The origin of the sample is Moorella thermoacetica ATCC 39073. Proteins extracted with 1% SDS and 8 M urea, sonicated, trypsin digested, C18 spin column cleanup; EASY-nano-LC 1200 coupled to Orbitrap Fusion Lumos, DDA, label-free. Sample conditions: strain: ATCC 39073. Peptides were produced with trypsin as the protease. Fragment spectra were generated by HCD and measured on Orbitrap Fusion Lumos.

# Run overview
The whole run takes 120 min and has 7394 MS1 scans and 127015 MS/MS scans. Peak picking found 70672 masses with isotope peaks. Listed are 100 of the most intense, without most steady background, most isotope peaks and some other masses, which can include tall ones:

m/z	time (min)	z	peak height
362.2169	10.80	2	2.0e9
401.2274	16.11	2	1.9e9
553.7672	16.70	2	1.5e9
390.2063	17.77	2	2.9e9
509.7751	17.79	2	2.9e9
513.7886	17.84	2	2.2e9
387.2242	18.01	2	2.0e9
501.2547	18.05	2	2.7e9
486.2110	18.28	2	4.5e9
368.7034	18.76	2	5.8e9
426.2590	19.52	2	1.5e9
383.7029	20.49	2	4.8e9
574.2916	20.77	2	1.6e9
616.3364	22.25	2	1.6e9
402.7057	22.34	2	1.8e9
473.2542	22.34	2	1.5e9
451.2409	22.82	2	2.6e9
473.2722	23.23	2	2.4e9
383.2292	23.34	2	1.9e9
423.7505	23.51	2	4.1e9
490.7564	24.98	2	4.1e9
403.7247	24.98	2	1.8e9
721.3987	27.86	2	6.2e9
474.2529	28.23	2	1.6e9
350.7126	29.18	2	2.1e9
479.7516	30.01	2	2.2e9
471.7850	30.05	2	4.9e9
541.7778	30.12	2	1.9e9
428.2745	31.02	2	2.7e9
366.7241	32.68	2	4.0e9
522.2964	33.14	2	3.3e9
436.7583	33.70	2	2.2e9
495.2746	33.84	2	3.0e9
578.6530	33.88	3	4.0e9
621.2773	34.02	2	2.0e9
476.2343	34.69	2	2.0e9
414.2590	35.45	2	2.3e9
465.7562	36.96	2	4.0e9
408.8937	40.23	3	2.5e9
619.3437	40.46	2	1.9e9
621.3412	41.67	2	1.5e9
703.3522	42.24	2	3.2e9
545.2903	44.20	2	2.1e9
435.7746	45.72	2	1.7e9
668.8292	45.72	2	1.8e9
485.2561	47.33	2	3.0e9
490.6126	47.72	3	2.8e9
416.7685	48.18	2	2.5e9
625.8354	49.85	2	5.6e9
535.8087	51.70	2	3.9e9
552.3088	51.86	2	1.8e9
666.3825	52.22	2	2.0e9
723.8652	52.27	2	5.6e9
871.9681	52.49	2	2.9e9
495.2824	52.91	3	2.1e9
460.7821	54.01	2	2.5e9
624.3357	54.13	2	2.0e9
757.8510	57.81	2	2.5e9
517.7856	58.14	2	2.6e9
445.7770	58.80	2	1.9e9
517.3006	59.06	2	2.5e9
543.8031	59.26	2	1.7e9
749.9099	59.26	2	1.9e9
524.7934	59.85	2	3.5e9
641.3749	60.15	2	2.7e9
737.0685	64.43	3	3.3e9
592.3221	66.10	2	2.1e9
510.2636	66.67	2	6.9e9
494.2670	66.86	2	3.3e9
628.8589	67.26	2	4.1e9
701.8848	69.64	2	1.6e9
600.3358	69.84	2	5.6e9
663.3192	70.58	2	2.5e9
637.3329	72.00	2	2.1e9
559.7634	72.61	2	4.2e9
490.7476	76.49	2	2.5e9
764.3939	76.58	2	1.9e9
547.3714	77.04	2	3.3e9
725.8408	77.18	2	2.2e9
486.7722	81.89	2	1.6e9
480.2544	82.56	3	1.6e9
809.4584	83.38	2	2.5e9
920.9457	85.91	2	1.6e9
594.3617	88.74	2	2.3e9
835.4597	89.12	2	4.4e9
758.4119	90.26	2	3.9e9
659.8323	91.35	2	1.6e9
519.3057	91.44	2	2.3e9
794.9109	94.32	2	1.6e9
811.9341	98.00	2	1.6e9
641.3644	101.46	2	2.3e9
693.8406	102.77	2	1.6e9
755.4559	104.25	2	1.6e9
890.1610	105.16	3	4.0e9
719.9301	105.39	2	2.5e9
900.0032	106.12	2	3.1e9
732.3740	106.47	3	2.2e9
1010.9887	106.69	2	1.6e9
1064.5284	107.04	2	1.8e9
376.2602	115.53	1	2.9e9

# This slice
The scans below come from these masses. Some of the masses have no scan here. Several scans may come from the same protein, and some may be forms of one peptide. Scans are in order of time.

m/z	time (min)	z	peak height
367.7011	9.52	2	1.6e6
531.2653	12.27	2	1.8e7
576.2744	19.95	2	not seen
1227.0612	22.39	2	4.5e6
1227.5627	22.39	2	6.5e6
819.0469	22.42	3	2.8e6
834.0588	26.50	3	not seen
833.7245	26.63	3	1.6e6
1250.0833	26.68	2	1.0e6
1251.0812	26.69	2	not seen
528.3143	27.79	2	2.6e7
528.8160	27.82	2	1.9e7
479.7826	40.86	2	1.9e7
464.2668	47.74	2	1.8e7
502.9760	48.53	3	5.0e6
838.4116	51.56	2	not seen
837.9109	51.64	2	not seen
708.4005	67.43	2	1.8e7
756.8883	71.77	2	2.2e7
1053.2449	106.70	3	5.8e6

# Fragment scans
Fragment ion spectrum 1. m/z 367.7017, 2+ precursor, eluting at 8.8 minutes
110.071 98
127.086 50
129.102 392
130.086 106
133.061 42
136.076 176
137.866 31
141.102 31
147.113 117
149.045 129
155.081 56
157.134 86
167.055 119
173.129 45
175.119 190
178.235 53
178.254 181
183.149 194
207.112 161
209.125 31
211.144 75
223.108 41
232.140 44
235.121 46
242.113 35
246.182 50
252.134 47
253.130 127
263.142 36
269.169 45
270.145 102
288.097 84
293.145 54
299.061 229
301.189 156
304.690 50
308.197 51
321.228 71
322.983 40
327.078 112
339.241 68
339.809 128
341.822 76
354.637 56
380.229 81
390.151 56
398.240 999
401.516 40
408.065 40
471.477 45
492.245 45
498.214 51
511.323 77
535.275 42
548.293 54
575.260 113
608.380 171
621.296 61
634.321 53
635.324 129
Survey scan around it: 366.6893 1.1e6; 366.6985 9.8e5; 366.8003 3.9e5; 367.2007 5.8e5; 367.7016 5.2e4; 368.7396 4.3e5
Ranked matches: no peptide assigned

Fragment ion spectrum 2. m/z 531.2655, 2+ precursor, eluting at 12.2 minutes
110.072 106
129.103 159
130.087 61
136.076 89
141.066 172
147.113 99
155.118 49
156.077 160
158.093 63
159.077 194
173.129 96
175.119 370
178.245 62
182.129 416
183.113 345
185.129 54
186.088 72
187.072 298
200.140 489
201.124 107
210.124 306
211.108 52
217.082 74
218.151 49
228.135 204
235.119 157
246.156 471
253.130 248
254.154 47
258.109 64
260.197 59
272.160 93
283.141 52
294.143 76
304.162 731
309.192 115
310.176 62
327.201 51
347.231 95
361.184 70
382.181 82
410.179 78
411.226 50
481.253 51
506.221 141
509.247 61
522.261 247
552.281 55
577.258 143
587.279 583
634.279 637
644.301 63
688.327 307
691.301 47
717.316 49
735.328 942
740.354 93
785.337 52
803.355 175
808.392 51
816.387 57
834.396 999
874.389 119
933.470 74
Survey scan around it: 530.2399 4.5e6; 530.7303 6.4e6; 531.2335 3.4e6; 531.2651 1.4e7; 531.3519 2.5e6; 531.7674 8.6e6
Ranked matches:
  QVVTGASDER | very high
What each peak is:
- 141.066: internal-TG-18
- 158.093: y1-17
- 159.077: internal-TG
- 173.129: internal-VT-28
- 175.119: y1
- 183.113: internal-VT-18
- 200.140: a2
- 201.124: internal-VT
- 210.124: b2-18
- 211.108: b2-17
- 228.135: b2
- 304.162: y2
- 309.192: b3-18
- 310.176: b3-17
- 327.201: b3
- 411.226: b4-17
- 506.221: y4
- 522.261: prec-18^2
- 577.258: y5
- 634.279: y6
- 717.316: y7-18
- 735.328: y7
- 740.354: b8-18
- 816.387: y8-18
- 834.396: y8
- 933.470: y9
Likely interfering peptide: ANADTPEDAR, charge 2, m/z 530.24; its peaks: b2 186.088, y2 246.156, y3 361.184, y5 587.279, y6 688.327, y7 803.355, y8 874.389

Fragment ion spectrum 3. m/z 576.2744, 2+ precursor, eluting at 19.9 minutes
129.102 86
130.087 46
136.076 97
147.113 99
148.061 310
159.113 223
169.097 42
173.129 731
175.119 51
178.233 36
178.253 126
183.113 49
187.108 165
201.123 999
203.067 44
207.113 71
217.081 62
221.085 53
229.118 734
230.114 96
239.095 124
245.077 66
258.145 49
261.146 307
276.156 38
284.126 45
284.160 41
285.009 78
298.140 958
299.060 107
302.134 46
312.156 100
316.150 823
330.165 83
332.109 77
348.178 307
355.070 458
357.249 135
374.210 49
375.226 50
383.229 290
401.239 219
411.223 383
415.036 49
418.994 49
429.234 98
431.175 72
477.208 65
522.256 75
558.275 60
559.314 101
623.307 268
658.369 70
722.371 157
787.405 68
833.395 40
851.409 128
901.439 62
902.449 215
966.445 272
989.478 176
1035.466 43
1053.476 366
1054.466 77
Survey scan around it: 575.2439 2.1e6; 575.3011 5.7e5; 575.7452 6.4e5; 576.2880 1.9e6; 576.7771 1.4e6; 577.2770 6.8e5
Ranked matches: none found
Some peaks fit a peptide that may have been co-isolated: VSDEVTM[Oxidation]VEK, charge 2, m/z 576.78; its peaks: y1 147.113, b2 187.108, y2 276.156, b3 302.134, y3 375.226, b4 431.175, y4 522.256, y5 623.307, y6 722.371, y8 966.445, y9 1053.476

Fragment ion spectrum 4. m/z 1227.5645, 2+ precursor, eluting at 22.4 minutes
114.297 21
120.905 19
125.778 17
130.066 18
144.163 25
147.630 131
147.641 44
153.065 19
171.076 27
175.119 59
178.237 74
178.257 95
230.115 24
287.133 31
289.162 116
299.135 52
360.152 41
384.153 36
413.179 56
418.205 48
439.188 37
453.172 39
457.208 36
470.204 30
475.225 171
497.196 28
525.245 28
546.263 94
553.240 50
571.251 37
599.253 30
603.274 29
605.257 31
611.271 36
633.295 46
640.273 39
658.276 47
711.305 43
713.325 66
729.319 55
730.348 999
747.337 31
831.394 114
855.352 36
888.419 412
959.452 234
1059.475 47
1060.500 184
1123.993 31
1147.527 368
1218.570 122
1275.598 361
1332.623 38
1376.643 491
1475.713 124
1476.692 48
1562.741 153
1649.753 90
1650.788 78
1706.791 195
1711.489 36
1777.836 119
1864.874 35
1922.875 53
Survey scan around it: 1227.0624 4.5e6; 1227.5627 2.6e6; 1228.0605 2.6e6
Ranked matches:
  STQGTGGSAGSSVTGASTAGTPSAGENR isolated at M+1 | very high
What each peak is:
- 171.076: b2-18
- 175.119: y1
- 230.115: internal-TQ
- 287.133: internal-TQG
- 289.162: y2
- 299.135: b3-18
- 418.205: y3
- 457.208: b5-18
- 475.225: y4
- 546.263: y5
- 571.251: b7-18
- 633.295: y6
- 658.276: b8-18
- 713.325: y7-17
- 729.319: b9-18
- 730.348: y7
- 747.337: b9
- 831.394: y8
- 888.419: y9
- 959.452: y10
- 1059.475: b13-18
- 1060.500: y11
- 1147.527: y12
- 1218.570: y13
- 1275.598: y14
- 1376.643: y15
- 1475.713: y16
- 1562.741: y17
- 1649.753: y18
- 1706.791: y19
- 1777.836: y20
- 1864.874: y21

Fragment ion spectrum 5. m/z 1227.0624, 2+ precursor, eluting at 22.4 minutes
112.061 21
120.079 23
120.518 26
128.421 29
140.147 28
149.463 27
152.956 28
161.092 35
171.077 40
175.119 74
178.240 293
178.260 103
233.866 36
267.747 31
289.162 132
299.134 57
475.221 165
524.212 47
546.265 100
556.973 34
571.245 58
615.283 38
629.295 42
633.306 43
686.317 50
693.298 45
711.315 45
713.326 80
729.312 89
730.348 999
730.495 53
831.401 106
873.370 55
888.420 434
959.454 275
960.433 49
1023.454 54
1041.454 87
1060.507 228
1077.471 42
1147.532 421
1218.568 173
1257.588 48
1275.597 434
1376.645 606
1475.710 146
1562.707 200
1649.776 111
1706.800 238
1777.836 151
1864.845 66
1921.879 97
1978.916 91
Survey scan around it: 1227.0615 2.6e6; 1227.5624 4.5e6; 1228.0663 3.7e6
Ranked matches:
  STQGTGGSAGSSVTGASTAGTPSAGENR | very high
What each peak is:
- 161.092: a2
- 171.077: b2-18
- 175.119: y1
- 289.162: y2
- 299.134: b3-18
- 475.221: b5
- 546.265: y5
- 571.245: b7-18
- 615.283: y6-18
- 629.295: y14-18^2
- 633.306: y6
- 713.326: y7-17
- 729.312: b9-18
- 730.348: y7
- 831.401: y8
- 873.370: b11-18
- 888.420: y9
- 959.454: y10
- 1060.507: y11
- 1077.471: b13
- 1147.532: y12
- 1218.568: y13
- 1257.588: y14-18
- 1275.597: y14
- 1376.645: y15
- 1475.710: y16
- 1649.776: y18
- 1706.800: y19
- 1777.836: y20
- 1864.845: y21
- 1921.879: y22
- 1978.916: b24

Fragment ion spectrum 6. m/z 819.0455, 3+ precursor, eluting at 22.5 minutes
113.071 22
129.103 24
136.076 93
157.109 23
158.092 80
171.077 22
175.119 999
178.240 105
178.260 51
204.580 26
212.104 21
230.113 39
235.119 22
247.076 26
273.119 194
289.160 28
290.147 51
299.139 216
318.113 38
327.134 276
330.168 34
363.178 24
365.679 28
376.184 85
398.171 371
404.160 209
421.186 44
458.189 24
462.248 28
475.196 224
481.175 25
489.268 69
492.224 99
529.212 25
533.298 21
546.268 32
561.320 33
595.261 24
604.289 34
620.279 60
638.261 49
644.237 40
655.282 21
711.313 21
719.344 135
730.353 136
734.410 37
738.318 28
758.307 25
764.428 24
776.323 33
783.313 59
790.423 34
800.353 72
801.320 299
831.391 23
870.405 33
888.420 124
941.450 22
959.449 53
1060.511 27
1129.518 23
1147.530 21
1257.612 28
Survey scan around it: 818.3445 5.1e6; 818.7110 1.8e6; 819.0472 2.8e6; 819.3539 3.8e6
Ranked matches:
  STQGTGGSAGSSVTGASTAGTPSAGENR isolated at M+2 | high
What each peak is:
- 157.109: y1-18
- 158.092: y1-17
- 171.077: b2-18
- 175.119: y1
- 212.104: internal-TGA-18
- 230.113: internal-TGA
- 273.119: internal-GTGG
- 289.160: y2
- 299.139: b3-18
- 365.679: y7^2
- 458.189: b5-17
- 546.268: y5
- 730.353: y7
- 831.391: y8
- 870.405: y9-18
- 888.420: y9
- 941.450: y10-18
- 959.449: y10
- 1060.511: y11
- 1129.518: y12-18
- 1147.530: y12

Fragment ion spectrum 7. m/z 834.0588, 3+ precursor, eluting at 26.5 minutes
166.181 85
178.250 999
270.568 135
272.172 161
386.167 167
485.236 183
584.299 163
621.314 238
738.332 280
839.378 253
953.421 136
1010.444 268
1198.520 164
Ranked matches:
  AGEQVVVGTGSASTGSTGNTGSTSSSGR isolated at M+1 | high
What each peak is:
- 386.167: b4
- 485.236: b5
- 584.299: b6
- 738.332: y8
- 839.378: y9
- 953.421: y10
- 1010.444: y11
- 1198.520: y13

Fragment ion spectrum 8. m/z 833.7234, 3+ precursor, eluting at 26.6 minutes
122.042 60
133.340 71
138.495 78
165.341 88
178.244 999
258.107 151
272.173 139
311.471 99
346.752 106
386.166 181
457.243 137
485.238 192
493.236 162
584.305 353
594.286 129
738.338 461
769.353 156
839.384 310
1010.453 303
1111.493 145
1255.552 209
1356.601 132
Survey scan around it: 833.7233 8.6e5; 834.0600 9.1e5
Ranked matches:
  AGEQVVVGTGSASTGSTGNTGSTSSSGR | high
What each peak is:
- 258.107: b3
- 386.166: b4
- 457.243: a5
- 485.238: b5
- 493.236: y5
- 584.305: b6
- 594.286: y6
- 738.338: y8
- 839.384: y9
- 1010.453: y11
- 1111.493: y12
- 1255.552: y14
- 1356.601: y15

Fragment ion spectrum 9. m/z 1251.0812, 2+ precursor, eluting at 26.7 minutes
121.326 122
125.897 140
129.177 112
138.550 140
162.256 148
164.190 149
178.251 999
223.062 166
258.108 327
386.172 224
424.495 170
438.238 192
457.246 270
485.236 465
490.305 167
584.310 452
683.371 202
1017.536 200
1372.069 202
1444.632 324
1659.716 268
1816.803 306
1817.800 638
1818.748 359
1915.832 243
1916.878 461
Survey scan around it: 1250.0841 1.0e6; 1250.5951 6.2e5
Ranked matches:
  AGEQVVVGTGSASTGSTGN[Deamidated]TGSTSSSGR isolated at M+1 | high
What each peak is:
- 258.108: b3
- 386.172: b4
- 457.246: a5
- 485.236: b5
- 584.310: b6
- 683.371: b7
- 1444.632: y16
- 1659.716: y19
- 1817.800: y21
- 1916.878: y22

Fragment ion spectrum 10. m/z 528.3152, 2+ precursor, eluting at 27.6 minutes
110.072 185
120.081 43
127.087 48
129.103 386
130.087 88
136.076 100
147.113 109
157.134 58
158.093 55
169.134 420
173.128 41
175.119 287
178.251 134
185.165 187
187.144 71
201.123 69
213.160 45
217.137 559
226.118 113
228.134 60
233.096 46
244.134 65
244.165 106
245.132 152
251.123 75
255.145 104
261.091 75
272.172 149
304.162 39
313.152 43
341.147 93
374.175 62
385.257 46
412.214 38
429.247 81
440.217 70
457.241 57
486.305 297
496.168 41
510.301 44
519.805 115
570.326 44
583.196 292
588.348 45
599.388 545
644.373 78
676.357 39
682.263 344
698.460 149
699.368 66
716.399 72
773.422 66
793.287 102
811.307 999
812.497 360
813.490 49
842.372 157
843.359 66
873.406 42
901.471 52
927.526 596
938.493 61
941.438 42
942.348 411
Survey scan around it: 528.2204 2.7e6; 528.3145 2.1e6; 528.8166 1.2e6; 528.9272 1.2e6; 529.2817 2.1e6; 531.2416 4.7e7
Ranked matches:
  KDNVITIPR | low
  KDNVLTIPR | low
These differ only by I and L, which have the same mass.
What each peak is (best match):
- 158.093: y1-17
- 175.119: y1
- 226.118: b2-18
- 255.145: y2-17
- 272.172: y2
- 341.147: b3-17
- 385.257: y3
- 429.247: a4
- 440.217: b4-17
- 457.241: b4
- 486.305: y4
- 519.805: prec-17^2
- 570.326: b5
- 599.388: y5
- 698.460: y6
- 812.497: y7
- 927.526: y8

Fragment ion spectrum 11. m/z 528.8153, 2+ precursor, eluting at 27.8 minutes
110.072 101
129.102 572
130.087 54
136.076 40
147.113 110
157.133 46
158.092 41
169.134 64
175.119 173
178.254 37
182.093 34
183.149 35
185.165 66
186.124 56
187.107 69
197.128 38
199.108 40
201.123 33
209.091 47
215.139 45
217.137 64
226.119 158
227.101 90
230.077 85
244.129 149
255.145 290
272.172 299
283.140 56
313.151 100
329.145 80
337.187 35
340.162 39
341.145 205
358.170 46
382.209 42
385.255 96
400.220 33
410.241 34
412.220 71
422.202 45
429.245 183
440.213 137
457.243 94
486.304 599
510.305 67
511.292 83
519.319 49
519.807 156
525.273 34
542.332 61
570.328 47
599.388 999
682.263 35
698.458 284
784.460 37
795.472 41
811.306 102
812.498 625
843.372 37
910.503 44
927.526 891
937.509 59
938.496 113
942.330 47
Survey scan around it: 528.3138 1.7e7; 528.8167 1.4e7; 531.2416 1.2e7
Ranked matches:
  KDNVITIPR isolated at M+1 | moderate
  KDNVLTIPR isolated at M+1 | very low
These differ only by I and L, which have the same mass.
What each peak is (best match):
- 158.092: y1-17
- 175.119: y1
- 197.128: internal-IT-18
- 215.139: internal-IT
- 226.119: b2-18
- 227.101: b2-17
- 230.077: internal-DN
- 244.129: b2
- 255.145: y2-17
- 272.172: y2
- 329.145: internal-DNV
- 340.162: b3-18
- 341.145: b3-17
- 358.170: b3
- 385.255: y3
- 429.245: a4
- 440.213: b4-17
- 457.243: b4
- 486.304: y4
- 519.807: prec-17^2
- 542.332: a5
- 570.328: b5
- 599.388: y5
- 698.458: y6
- 784.460: b7
- 795.472: y7-17
- 812.498: y7
- 910.503: y8-17
- 927.526: y8

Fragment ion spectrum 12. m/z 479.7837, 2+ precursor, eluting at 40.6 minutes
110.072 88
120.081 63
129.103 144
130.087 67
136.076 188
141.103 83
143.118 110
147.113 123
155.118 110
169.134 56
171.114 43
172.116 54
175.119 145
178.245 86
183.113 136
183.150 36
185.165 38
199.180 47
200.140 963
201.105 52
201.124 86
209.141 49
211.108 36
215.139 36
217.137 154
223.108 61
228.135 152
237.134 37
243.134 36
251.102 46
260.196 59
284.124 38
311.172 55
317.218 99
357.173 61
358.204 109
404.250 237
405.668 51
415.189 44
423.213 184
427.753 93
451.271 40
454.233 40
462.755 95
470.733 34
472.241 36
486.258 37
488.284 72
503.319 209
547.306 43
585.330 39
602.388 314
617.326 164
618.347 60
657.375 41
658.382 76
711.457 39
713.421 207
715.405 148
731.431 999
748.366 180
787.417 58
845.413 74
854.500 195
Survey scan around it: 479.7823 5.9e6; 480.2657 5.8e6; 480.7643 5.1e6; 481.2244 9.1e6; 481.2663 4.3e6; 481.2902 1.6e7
Ranked matches:
  NIEVVSGLK | very high
What each peak is:
- 129.103: y1-18
- 130.087: y1-17
- 143.118: internal-GL-28
- 147.113: y1
- 171.114: internal-GL
- 200.140: a2
- 211.108: b2-17
- 215.139: internal-IE-28
- 228.135: b2
- 243.134: internal-IE
- 260.196: y2
- 317.218: y3
- 357.173: b3
- 404.250: y4
- 503.319: y5
- 602.388: y6
- 713.421: y7-18
- 731.431: y7
Likely interfering peptide: LPMEVVDR, charge 2, m/z 479.75; its peaks: y1 175.119, y4 488.284, y5 617.326, y6 748.366, y7 845.413

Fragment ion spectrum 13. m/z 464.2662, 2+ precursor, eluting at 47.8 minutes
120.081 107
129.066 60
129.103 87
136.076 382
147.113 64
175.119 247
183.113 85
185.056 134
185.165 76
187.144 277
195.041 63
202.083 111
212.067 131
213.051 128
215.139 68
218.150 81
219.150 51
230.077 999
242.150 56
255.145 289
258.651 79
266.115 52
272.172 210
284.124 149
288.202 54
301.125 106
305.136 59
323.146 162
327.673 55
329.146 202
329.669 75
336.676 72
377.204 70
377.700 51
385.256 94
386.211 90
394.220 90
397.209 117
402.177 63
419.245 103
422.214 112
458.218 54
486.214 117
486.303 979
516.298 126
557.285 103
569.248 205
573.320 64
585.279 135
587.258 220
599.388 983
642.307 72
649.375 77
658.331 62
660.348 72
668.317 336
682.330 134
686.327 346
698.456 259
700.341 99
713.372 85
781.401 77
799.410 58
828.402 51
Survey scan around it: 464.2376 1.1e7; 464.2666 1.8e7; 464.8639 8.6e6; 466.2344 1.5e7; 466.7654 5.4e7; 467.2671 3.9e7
Ranked matches:
  DNVITIPR | low
  DNVLTIPR | low
These differ only by I and L, which have the same mass.
What each peak is (best match):
- 175.119: y1
- 187.144: internal-IT-28
- 202.083: a2
- 212.067: b2-18
- 213.051: b2-17
- 215.139: internal-IT
- 230.077: b2
- 255.145: y2-17
- 272.172: y2
- 329.146: b3
- 385.256: y3
- 486.303: y4
- 599.388: y5
- 698.456: y6

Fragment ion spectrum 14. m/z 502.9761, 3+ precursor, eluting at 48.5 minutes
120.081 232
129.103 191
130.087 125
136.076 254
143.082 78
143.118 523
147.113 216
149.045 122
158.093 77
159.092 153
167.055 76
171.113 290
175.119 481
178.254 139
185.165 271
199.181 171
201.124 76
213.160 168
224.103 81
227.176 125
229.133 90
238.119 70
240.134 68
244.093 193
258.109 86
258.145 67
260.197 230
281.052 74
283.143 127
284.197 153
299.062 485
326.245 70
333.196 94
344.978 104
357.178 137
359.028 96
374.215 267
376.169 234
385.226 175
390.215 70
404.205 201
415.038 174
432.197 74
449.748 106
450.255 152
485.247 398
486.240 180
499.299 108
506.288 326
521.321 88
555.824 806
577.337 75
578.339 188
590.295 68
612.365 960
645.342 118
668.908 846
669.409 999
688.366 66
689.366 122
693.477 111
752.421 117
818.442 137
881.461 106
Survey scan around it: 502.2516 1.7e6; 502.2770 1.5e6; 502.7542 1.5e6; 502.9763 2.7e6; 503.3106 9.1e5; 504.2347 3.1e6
Ranked matches:
  AVILVLEGGRPVQR | very high
What each peak is:
- 143.118: a2
- 158.093: y1-17
- 171.113: b2
- 175.119: y1
- 244.093: internal-EGG
- 284.197: b3
- 326.245: internal-VIL
- 357.178: internal-LEGG
- 385.226: y7^2
- 449.748: y8^2
- 499.299: y4
- 506.288: y9^2
- 555.824: y10^2
- 612.365: y11^2
- 668.908: y12^2
- 669.409: y12^2 isotope
- 752.421: y7-17
- 881.461: y8-17

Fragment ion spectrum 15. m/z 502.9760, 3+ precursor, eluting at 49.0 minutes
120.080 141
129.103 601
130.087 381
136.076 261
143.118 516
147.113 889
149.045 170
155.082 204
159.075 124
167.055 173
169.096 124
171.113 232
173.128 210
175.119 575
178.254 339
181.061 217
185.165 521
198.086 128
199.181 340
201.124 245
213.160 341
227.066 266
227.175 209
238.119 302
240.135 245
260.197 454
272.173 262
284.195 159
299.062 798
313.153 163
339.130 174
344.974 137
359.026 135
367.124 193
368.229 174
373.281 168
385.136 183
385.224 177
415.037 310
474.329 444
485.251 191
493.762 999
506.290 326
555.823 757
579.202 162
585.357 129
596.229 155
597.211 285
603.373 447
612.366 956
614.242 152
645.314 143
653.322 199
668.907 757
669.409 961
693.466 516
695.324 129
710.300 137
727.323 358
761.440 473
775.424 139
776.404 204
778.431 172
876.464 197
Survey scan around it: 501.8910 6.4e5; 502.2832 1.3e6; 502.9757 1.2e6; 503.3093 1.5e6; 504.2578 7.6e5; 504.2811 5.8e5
The same precursor as scan 14. The peaks in common include that scan's b2, b3, y1, y7^2, y9^2, y10^2, y11^2 and y12^2.
Ranked matches:
  AVILVLEGGRPVQR | high
What each peak is:
- 143.118: a2
- 171.113: b2
- 175.119: y1
- 284.195: b3
- 385.224: y7^2
- 506.290: y9^2
- 555.823: y10^2
- 612.366: y11^2
- 668.907: y12^2
- 669.409: y12^2 isotope

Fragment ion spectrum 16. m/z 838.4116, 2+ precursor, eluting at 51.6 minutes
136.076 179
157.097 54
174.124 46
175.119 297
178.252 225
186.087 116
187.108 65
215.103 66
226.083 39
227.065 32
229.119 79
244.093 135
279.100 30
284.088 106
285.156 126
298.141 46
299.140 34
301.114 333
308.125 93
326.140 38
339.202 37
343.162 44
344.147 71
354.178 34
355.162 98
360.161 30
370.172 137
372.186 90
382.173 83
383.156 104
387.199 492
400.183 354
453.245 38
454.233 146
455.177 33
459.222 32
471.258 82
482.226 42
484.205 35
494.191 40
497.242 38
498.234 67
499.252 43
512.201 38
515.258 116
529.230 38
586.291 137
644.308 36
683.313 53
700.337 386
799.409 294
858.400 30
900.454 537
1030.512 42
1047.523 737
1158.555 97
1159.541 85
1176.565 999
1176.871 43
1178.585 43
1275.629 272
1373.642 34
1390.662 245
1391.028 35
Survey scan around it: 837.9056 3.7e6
Ranked matches:
  VGQDVEFTVNAQPDR isolated at M+1 | very high
What each peak is:
- 157.097: b2
- 175.119: y1
- 186.087: internal-GQ
- 187.108: internal-DV-28
- 215.103: internal-DV
- 229.119: internal-VE
- 244.093: internal-QD
- 285.156: b3
- 301.114: internal-GQD
- 343.162: internal-QDV
- 344.147: internal-DVE
- 370.172: y3-17
- 372.186: a4
- 382.173: b4-18
- 383.156: b4-17
- 387.199: y3
- 400.183: b4
- 471.258: a5
- 482.226: b5-17
- 497.242: y4-18
- 498.234: y4-17
- 499.252: b5
- 515.258: y4
- 586.291: y5
- 683.313: y6-17
- 700.337: y6
- 799.409: y7
- 858.400: b8-18
- 900.454: y8
- 1047.523: y9
- 1158.555: y10-18
- 1159.541: y10-17
- 1176.565: y10
- 1275.629: y11
- 1373.642: y12-17
- 1390.662: y12

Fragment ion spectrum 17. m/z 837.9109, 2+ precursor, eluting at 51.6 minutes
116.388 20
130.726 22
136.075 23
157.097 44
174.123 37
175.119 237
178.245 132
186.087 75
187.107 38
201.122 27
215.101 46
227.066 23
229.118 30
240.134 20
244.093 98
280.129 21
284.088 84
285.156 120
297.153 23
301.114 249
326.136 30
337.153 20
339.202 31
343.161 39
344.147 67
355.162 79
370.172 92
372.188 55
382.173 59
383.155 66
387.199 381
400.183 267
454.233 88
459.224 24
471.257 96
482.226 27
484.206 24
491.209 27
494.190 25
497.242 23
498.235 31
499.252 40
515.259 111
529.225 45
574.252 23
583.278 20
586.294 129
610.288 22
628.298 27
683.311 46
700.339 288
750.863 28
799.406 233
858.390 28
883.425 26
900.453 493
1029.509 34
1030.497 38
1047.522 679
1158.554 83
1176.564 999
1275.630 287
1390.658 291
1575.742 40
Ranked matches:
  VGQDVEFTVNAQPDR | very high
What each peak is:
- 157.097: b2
- 175.119: y1
- 186.087: internal-GQ
- 187.107: internal-DV-28
- 201.122: internal-TV
- 215.101: internal-DV
- 229.118: internal-VE
- 244.093: internal-QD
- 285.156: b3
- 297.153: internal-AQP
- 301.114: internal-GQD
- 326.136: internal-DVE-18
- 343.161: internal-QDV
- 344.147: internal-DVE
- 370.172: y3-17
- 372.188: a4
- 382.173: b4-18
- 383.155: b4-17
- 387.199: y3
- 400.183: b4
- 471.257: a5
- 482.226: b5-17
- 497.242: y4-18
- 498.235: y4-17
- 499.252: b5
- 515.259: y4
- 586.294: y5
- 610.288: b6-18
- 628.298: b6
- 683.311: y6-17
- 700.339: y6
- 750.863: y13-18^2
- 799.406: y7
- 883.425: y8-17
- 900.453: y8
- 1029.509: y9-18
- 1030.497: y9-17
- 1047.522: y9
- 1158.554: y10-18
- 1176.564: y10
- 1275.630: y11
- 1390.658: y12
- 1575.742: y14

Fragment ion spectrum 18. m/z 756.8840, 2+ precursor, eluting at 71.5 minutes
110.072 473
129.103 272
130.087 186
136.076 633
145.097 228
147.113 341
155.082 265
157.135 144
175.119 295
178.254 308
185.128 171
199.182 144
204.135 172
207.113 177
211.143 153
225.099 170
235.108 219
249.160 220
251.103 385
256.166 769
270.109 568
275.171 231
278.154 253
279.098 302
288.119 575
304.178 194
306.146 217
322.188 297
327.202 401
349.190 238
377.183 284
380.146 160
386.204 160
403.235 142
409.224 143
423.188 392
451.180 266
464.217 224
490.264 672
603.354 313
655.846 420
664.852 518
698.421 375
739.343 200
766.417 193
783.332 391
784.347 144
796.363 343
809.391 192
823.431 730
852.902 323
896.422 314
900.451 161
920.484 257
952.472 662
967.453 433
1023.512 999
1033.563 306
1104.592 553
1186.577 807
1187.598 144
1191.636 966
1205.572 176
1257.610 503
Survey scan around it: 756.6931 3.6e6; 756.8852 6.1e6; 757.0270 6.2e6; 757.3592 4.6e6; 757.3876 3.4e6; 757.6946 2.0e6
Ranked matches:
  AAIAYAEGYLSQAGK | high
What each peak is:
- 129.103: y1-18
- 130.087: y1-17
- 136.076: imm. Y
- 147.113: y1
- 204.135: y2
- 256.166: b3
- 275.171: y3
- 306.146: internal-AYA
- 327.202: b4
- 386.204: y4-17
- 403.235: y4
- 490.264: b5
- 603.354: y6
- 766.417: y7
- 823.431: y8
- 952.472: y9
- 1023.512: b10
- 1186.577: y11
- 1257.610: y12
Likely interfering peptide: ATDYIINGSQTHALGFDDAMK, charge 3, m/z 756.69; its peaks: y2 278.154, b3 288.119, y3 349.190, b4 451.180, y4 464.217, y7 783.332, y8 896.422, y9 967.453

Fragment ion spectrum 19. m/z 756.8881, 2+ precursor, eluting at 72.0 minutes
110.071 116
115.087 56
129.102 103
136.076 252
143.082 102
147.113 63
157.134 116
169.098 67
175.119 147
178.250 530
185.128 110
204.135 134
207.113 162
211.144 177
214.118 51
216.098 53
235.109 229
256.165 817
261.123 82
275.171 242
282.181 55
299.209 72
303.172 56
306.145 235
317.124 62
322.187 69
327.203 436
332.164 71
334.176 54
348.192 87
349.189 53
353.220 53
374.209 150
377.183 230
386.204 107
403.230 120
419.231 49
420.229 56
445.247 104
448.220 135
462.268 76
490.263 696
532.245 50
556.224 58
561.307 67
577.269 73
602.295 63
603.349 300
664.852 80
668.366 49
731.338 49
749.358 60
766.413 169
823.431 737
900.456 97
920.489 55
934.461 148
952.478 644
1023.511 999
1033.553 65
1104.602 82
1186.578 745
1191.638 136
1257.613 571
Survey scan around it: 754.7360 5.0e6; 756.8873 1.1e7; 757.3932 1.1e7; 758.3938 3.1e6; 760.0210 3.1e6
The same precursor as scan 18 and at about the same time. The peaks in common include that scan's y3, y4, y6, y7, y8, y9, y11 and y12.
Ranked matches:
  AAIAYAEGYLSQAGK | very high
What each peak is:
- 115.087: a2
- 129.102: y1-18
- 136.076: imm. Y
- 143.082: b2
- 147.113: y1
- 157.134: internal-AI-28
- 185.128: internal-AI
- 204.135: y2
- 207.113: internal-AY-28
- 216.098: internal-SQ
- 235.109: internal-AY
- 256.165: b3
- 275.171: y3
- 299.209: a4
- 306.145: internal-AYA
- 327.203: b4
- 334.176: internal-GYL
- 348.192: internal-IAY
- 386.204: y4-17
- 403.230: y4
- 419.231: internal-AIAY
- 462.268: a5
- 490.263: b5
- 561.307: b6
- 603.349: y6
- 766.413: y7
- 823.431: y8
- 934.461: y9-18
- 952.478: y9
- 1023.511: b10
- 1186.578: y11
- 1257.613: y12

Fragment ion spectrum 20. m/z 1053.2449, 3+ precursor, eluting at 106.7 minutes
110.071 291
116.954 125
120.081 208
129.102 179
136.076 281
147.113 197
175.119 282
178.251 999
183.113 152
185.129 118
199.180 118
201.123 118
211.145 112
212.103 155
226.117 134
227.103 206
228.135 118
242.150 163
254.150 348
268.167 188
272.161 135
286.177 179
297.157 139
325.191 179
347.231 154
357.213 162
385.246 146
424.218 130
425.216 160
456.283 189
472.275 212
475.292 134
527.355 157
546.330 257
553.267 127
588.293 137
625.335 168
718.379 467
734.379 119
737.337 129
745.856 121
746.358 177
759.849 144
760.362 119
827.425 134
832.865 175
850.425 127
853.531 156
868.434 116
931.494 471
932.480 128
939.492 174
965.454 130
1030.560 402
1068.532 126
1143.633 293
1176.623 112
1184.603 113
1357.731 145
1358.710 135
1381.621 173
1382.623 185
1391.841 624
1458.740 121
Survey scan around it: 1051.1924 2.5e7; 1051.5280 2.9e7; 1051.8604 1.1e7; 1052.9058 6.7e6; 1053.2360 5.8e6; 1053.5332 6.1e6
Ranked matches:
  VTAIAPQAQTVSNIQLYDVLVNVGDAGASLK isolated at M+2 | high
What each peak is:
- 129.102: y1-18
- 136.076: imm. Y
- 147.113: y1
- 183.113: b2-18
- 201.123: b2
- 254.150: b3-18
- 268.167: internal-TAI-18
- 272.161: b3
- 286.177: internal-TAI
- 297.157: internal-APQ
- 347.231: y3
- 357.213: internal-TAIA
- 385.246: b4
- 425.216: internal-PQAQ
- 456.283: b5
- 475.292: y5
- 546.330: y6
- 625.335: internal-PQAQTV
- 718.379: y8
- 931.494: y10
- 1030.560: y11
- 1143.633: y12
- 1357.731: y14

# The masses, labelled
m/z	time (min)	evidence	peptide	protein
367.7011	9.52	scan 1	no label	-
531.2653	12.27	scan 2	QVVTGASDER	Secretion protein HlyD (Q2RFZ9)
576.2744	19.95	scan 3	no label	-
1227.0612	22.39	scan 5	STQGTGGSAGSSVTGASTAGTPSAGENR	Secretion protein HlyD (Q2RFZ9)
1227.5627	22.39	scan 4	STQGTGGSAGSSVTGASTAGTPSAGENR isolated at M+1	Secretion protein HlyD (Q2RFZ9)
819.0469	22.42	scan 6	STQGTGGSAGSSVTGASTAGTPSAGENR isolated at M+2	Secretion protein HlyD (Q2RFZ9)
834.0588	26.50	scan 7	AGEQVVVGTGSASTGSTGNTGSTSSSGR isolated at M+1	Secretion protein HlyD (Q2RFZ9)
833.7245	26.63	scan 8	AGEQVVVGTGSASTGSTGNTGSTSSSGR	Secretion protein HlyD (Q2RFZ9)
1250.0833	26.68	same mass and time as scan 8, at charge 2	AGEQVVVGTGSASTGSTGNTGSTSSSGR	Secretion protein HlyD (Q2RFZ9)
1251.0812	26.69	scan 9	AGEQVVVGTGSASTGSTGN[Deamidated]TGSTSSSGR isolated at M+1	Secretion protein HlyD (Q2RFZ9)
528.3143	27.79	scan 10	KDNVITIPR (I or L uncertain)	Secretion protein HlyD (Q2RFZ9)
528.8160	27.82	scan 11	KDNVITIPR isolated at M+1 (I or L uncertain)	Secretion protein HlyD (Q2RFZ9)
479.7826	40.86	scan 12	NIEVVSGLK	Secretion protein HlyD (Q2RFZ9)
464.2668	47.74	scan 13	DNVITIPR (I or L uncertain)	Secretion protein HlyD (Q2RFZ9)
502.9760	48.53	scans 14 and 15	AVILVLEGGRPVQR	Secretion protein HlyD (Q2RFZ9)
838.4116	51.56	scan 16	VGQDVEFTVNAQPDR isolated at M+1	Secretion protein HlyD (Q2RFZ9)
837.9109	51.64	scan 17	VGQDVEFTVNAQPDR	Secretion protein HlyD (Q2RFZ9)
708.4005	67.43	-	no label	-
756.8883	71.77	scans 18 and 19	AAIAYAEGYLSQAGK	Secretion protein HlyD (Q2RFZ9)
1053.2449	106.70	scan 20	VTAIAPQAQTVSNIQLYDVLVNVGDAGASLK isolated at M+2	Secretion protein HlyD (Q2RFZ9)

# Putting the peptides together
- Scans 2, 4, 5, 6, 7, 8, 9, 10, 11, 12, 13, 14, 15, 16, 17, 18, 19 and 20: 10 peptides of Secretion protein HlyD (Moth_2355, Q2RFZ9). These scans cover residues 291-305, 311-341, 355-378 and 399-487 of its 509 residues.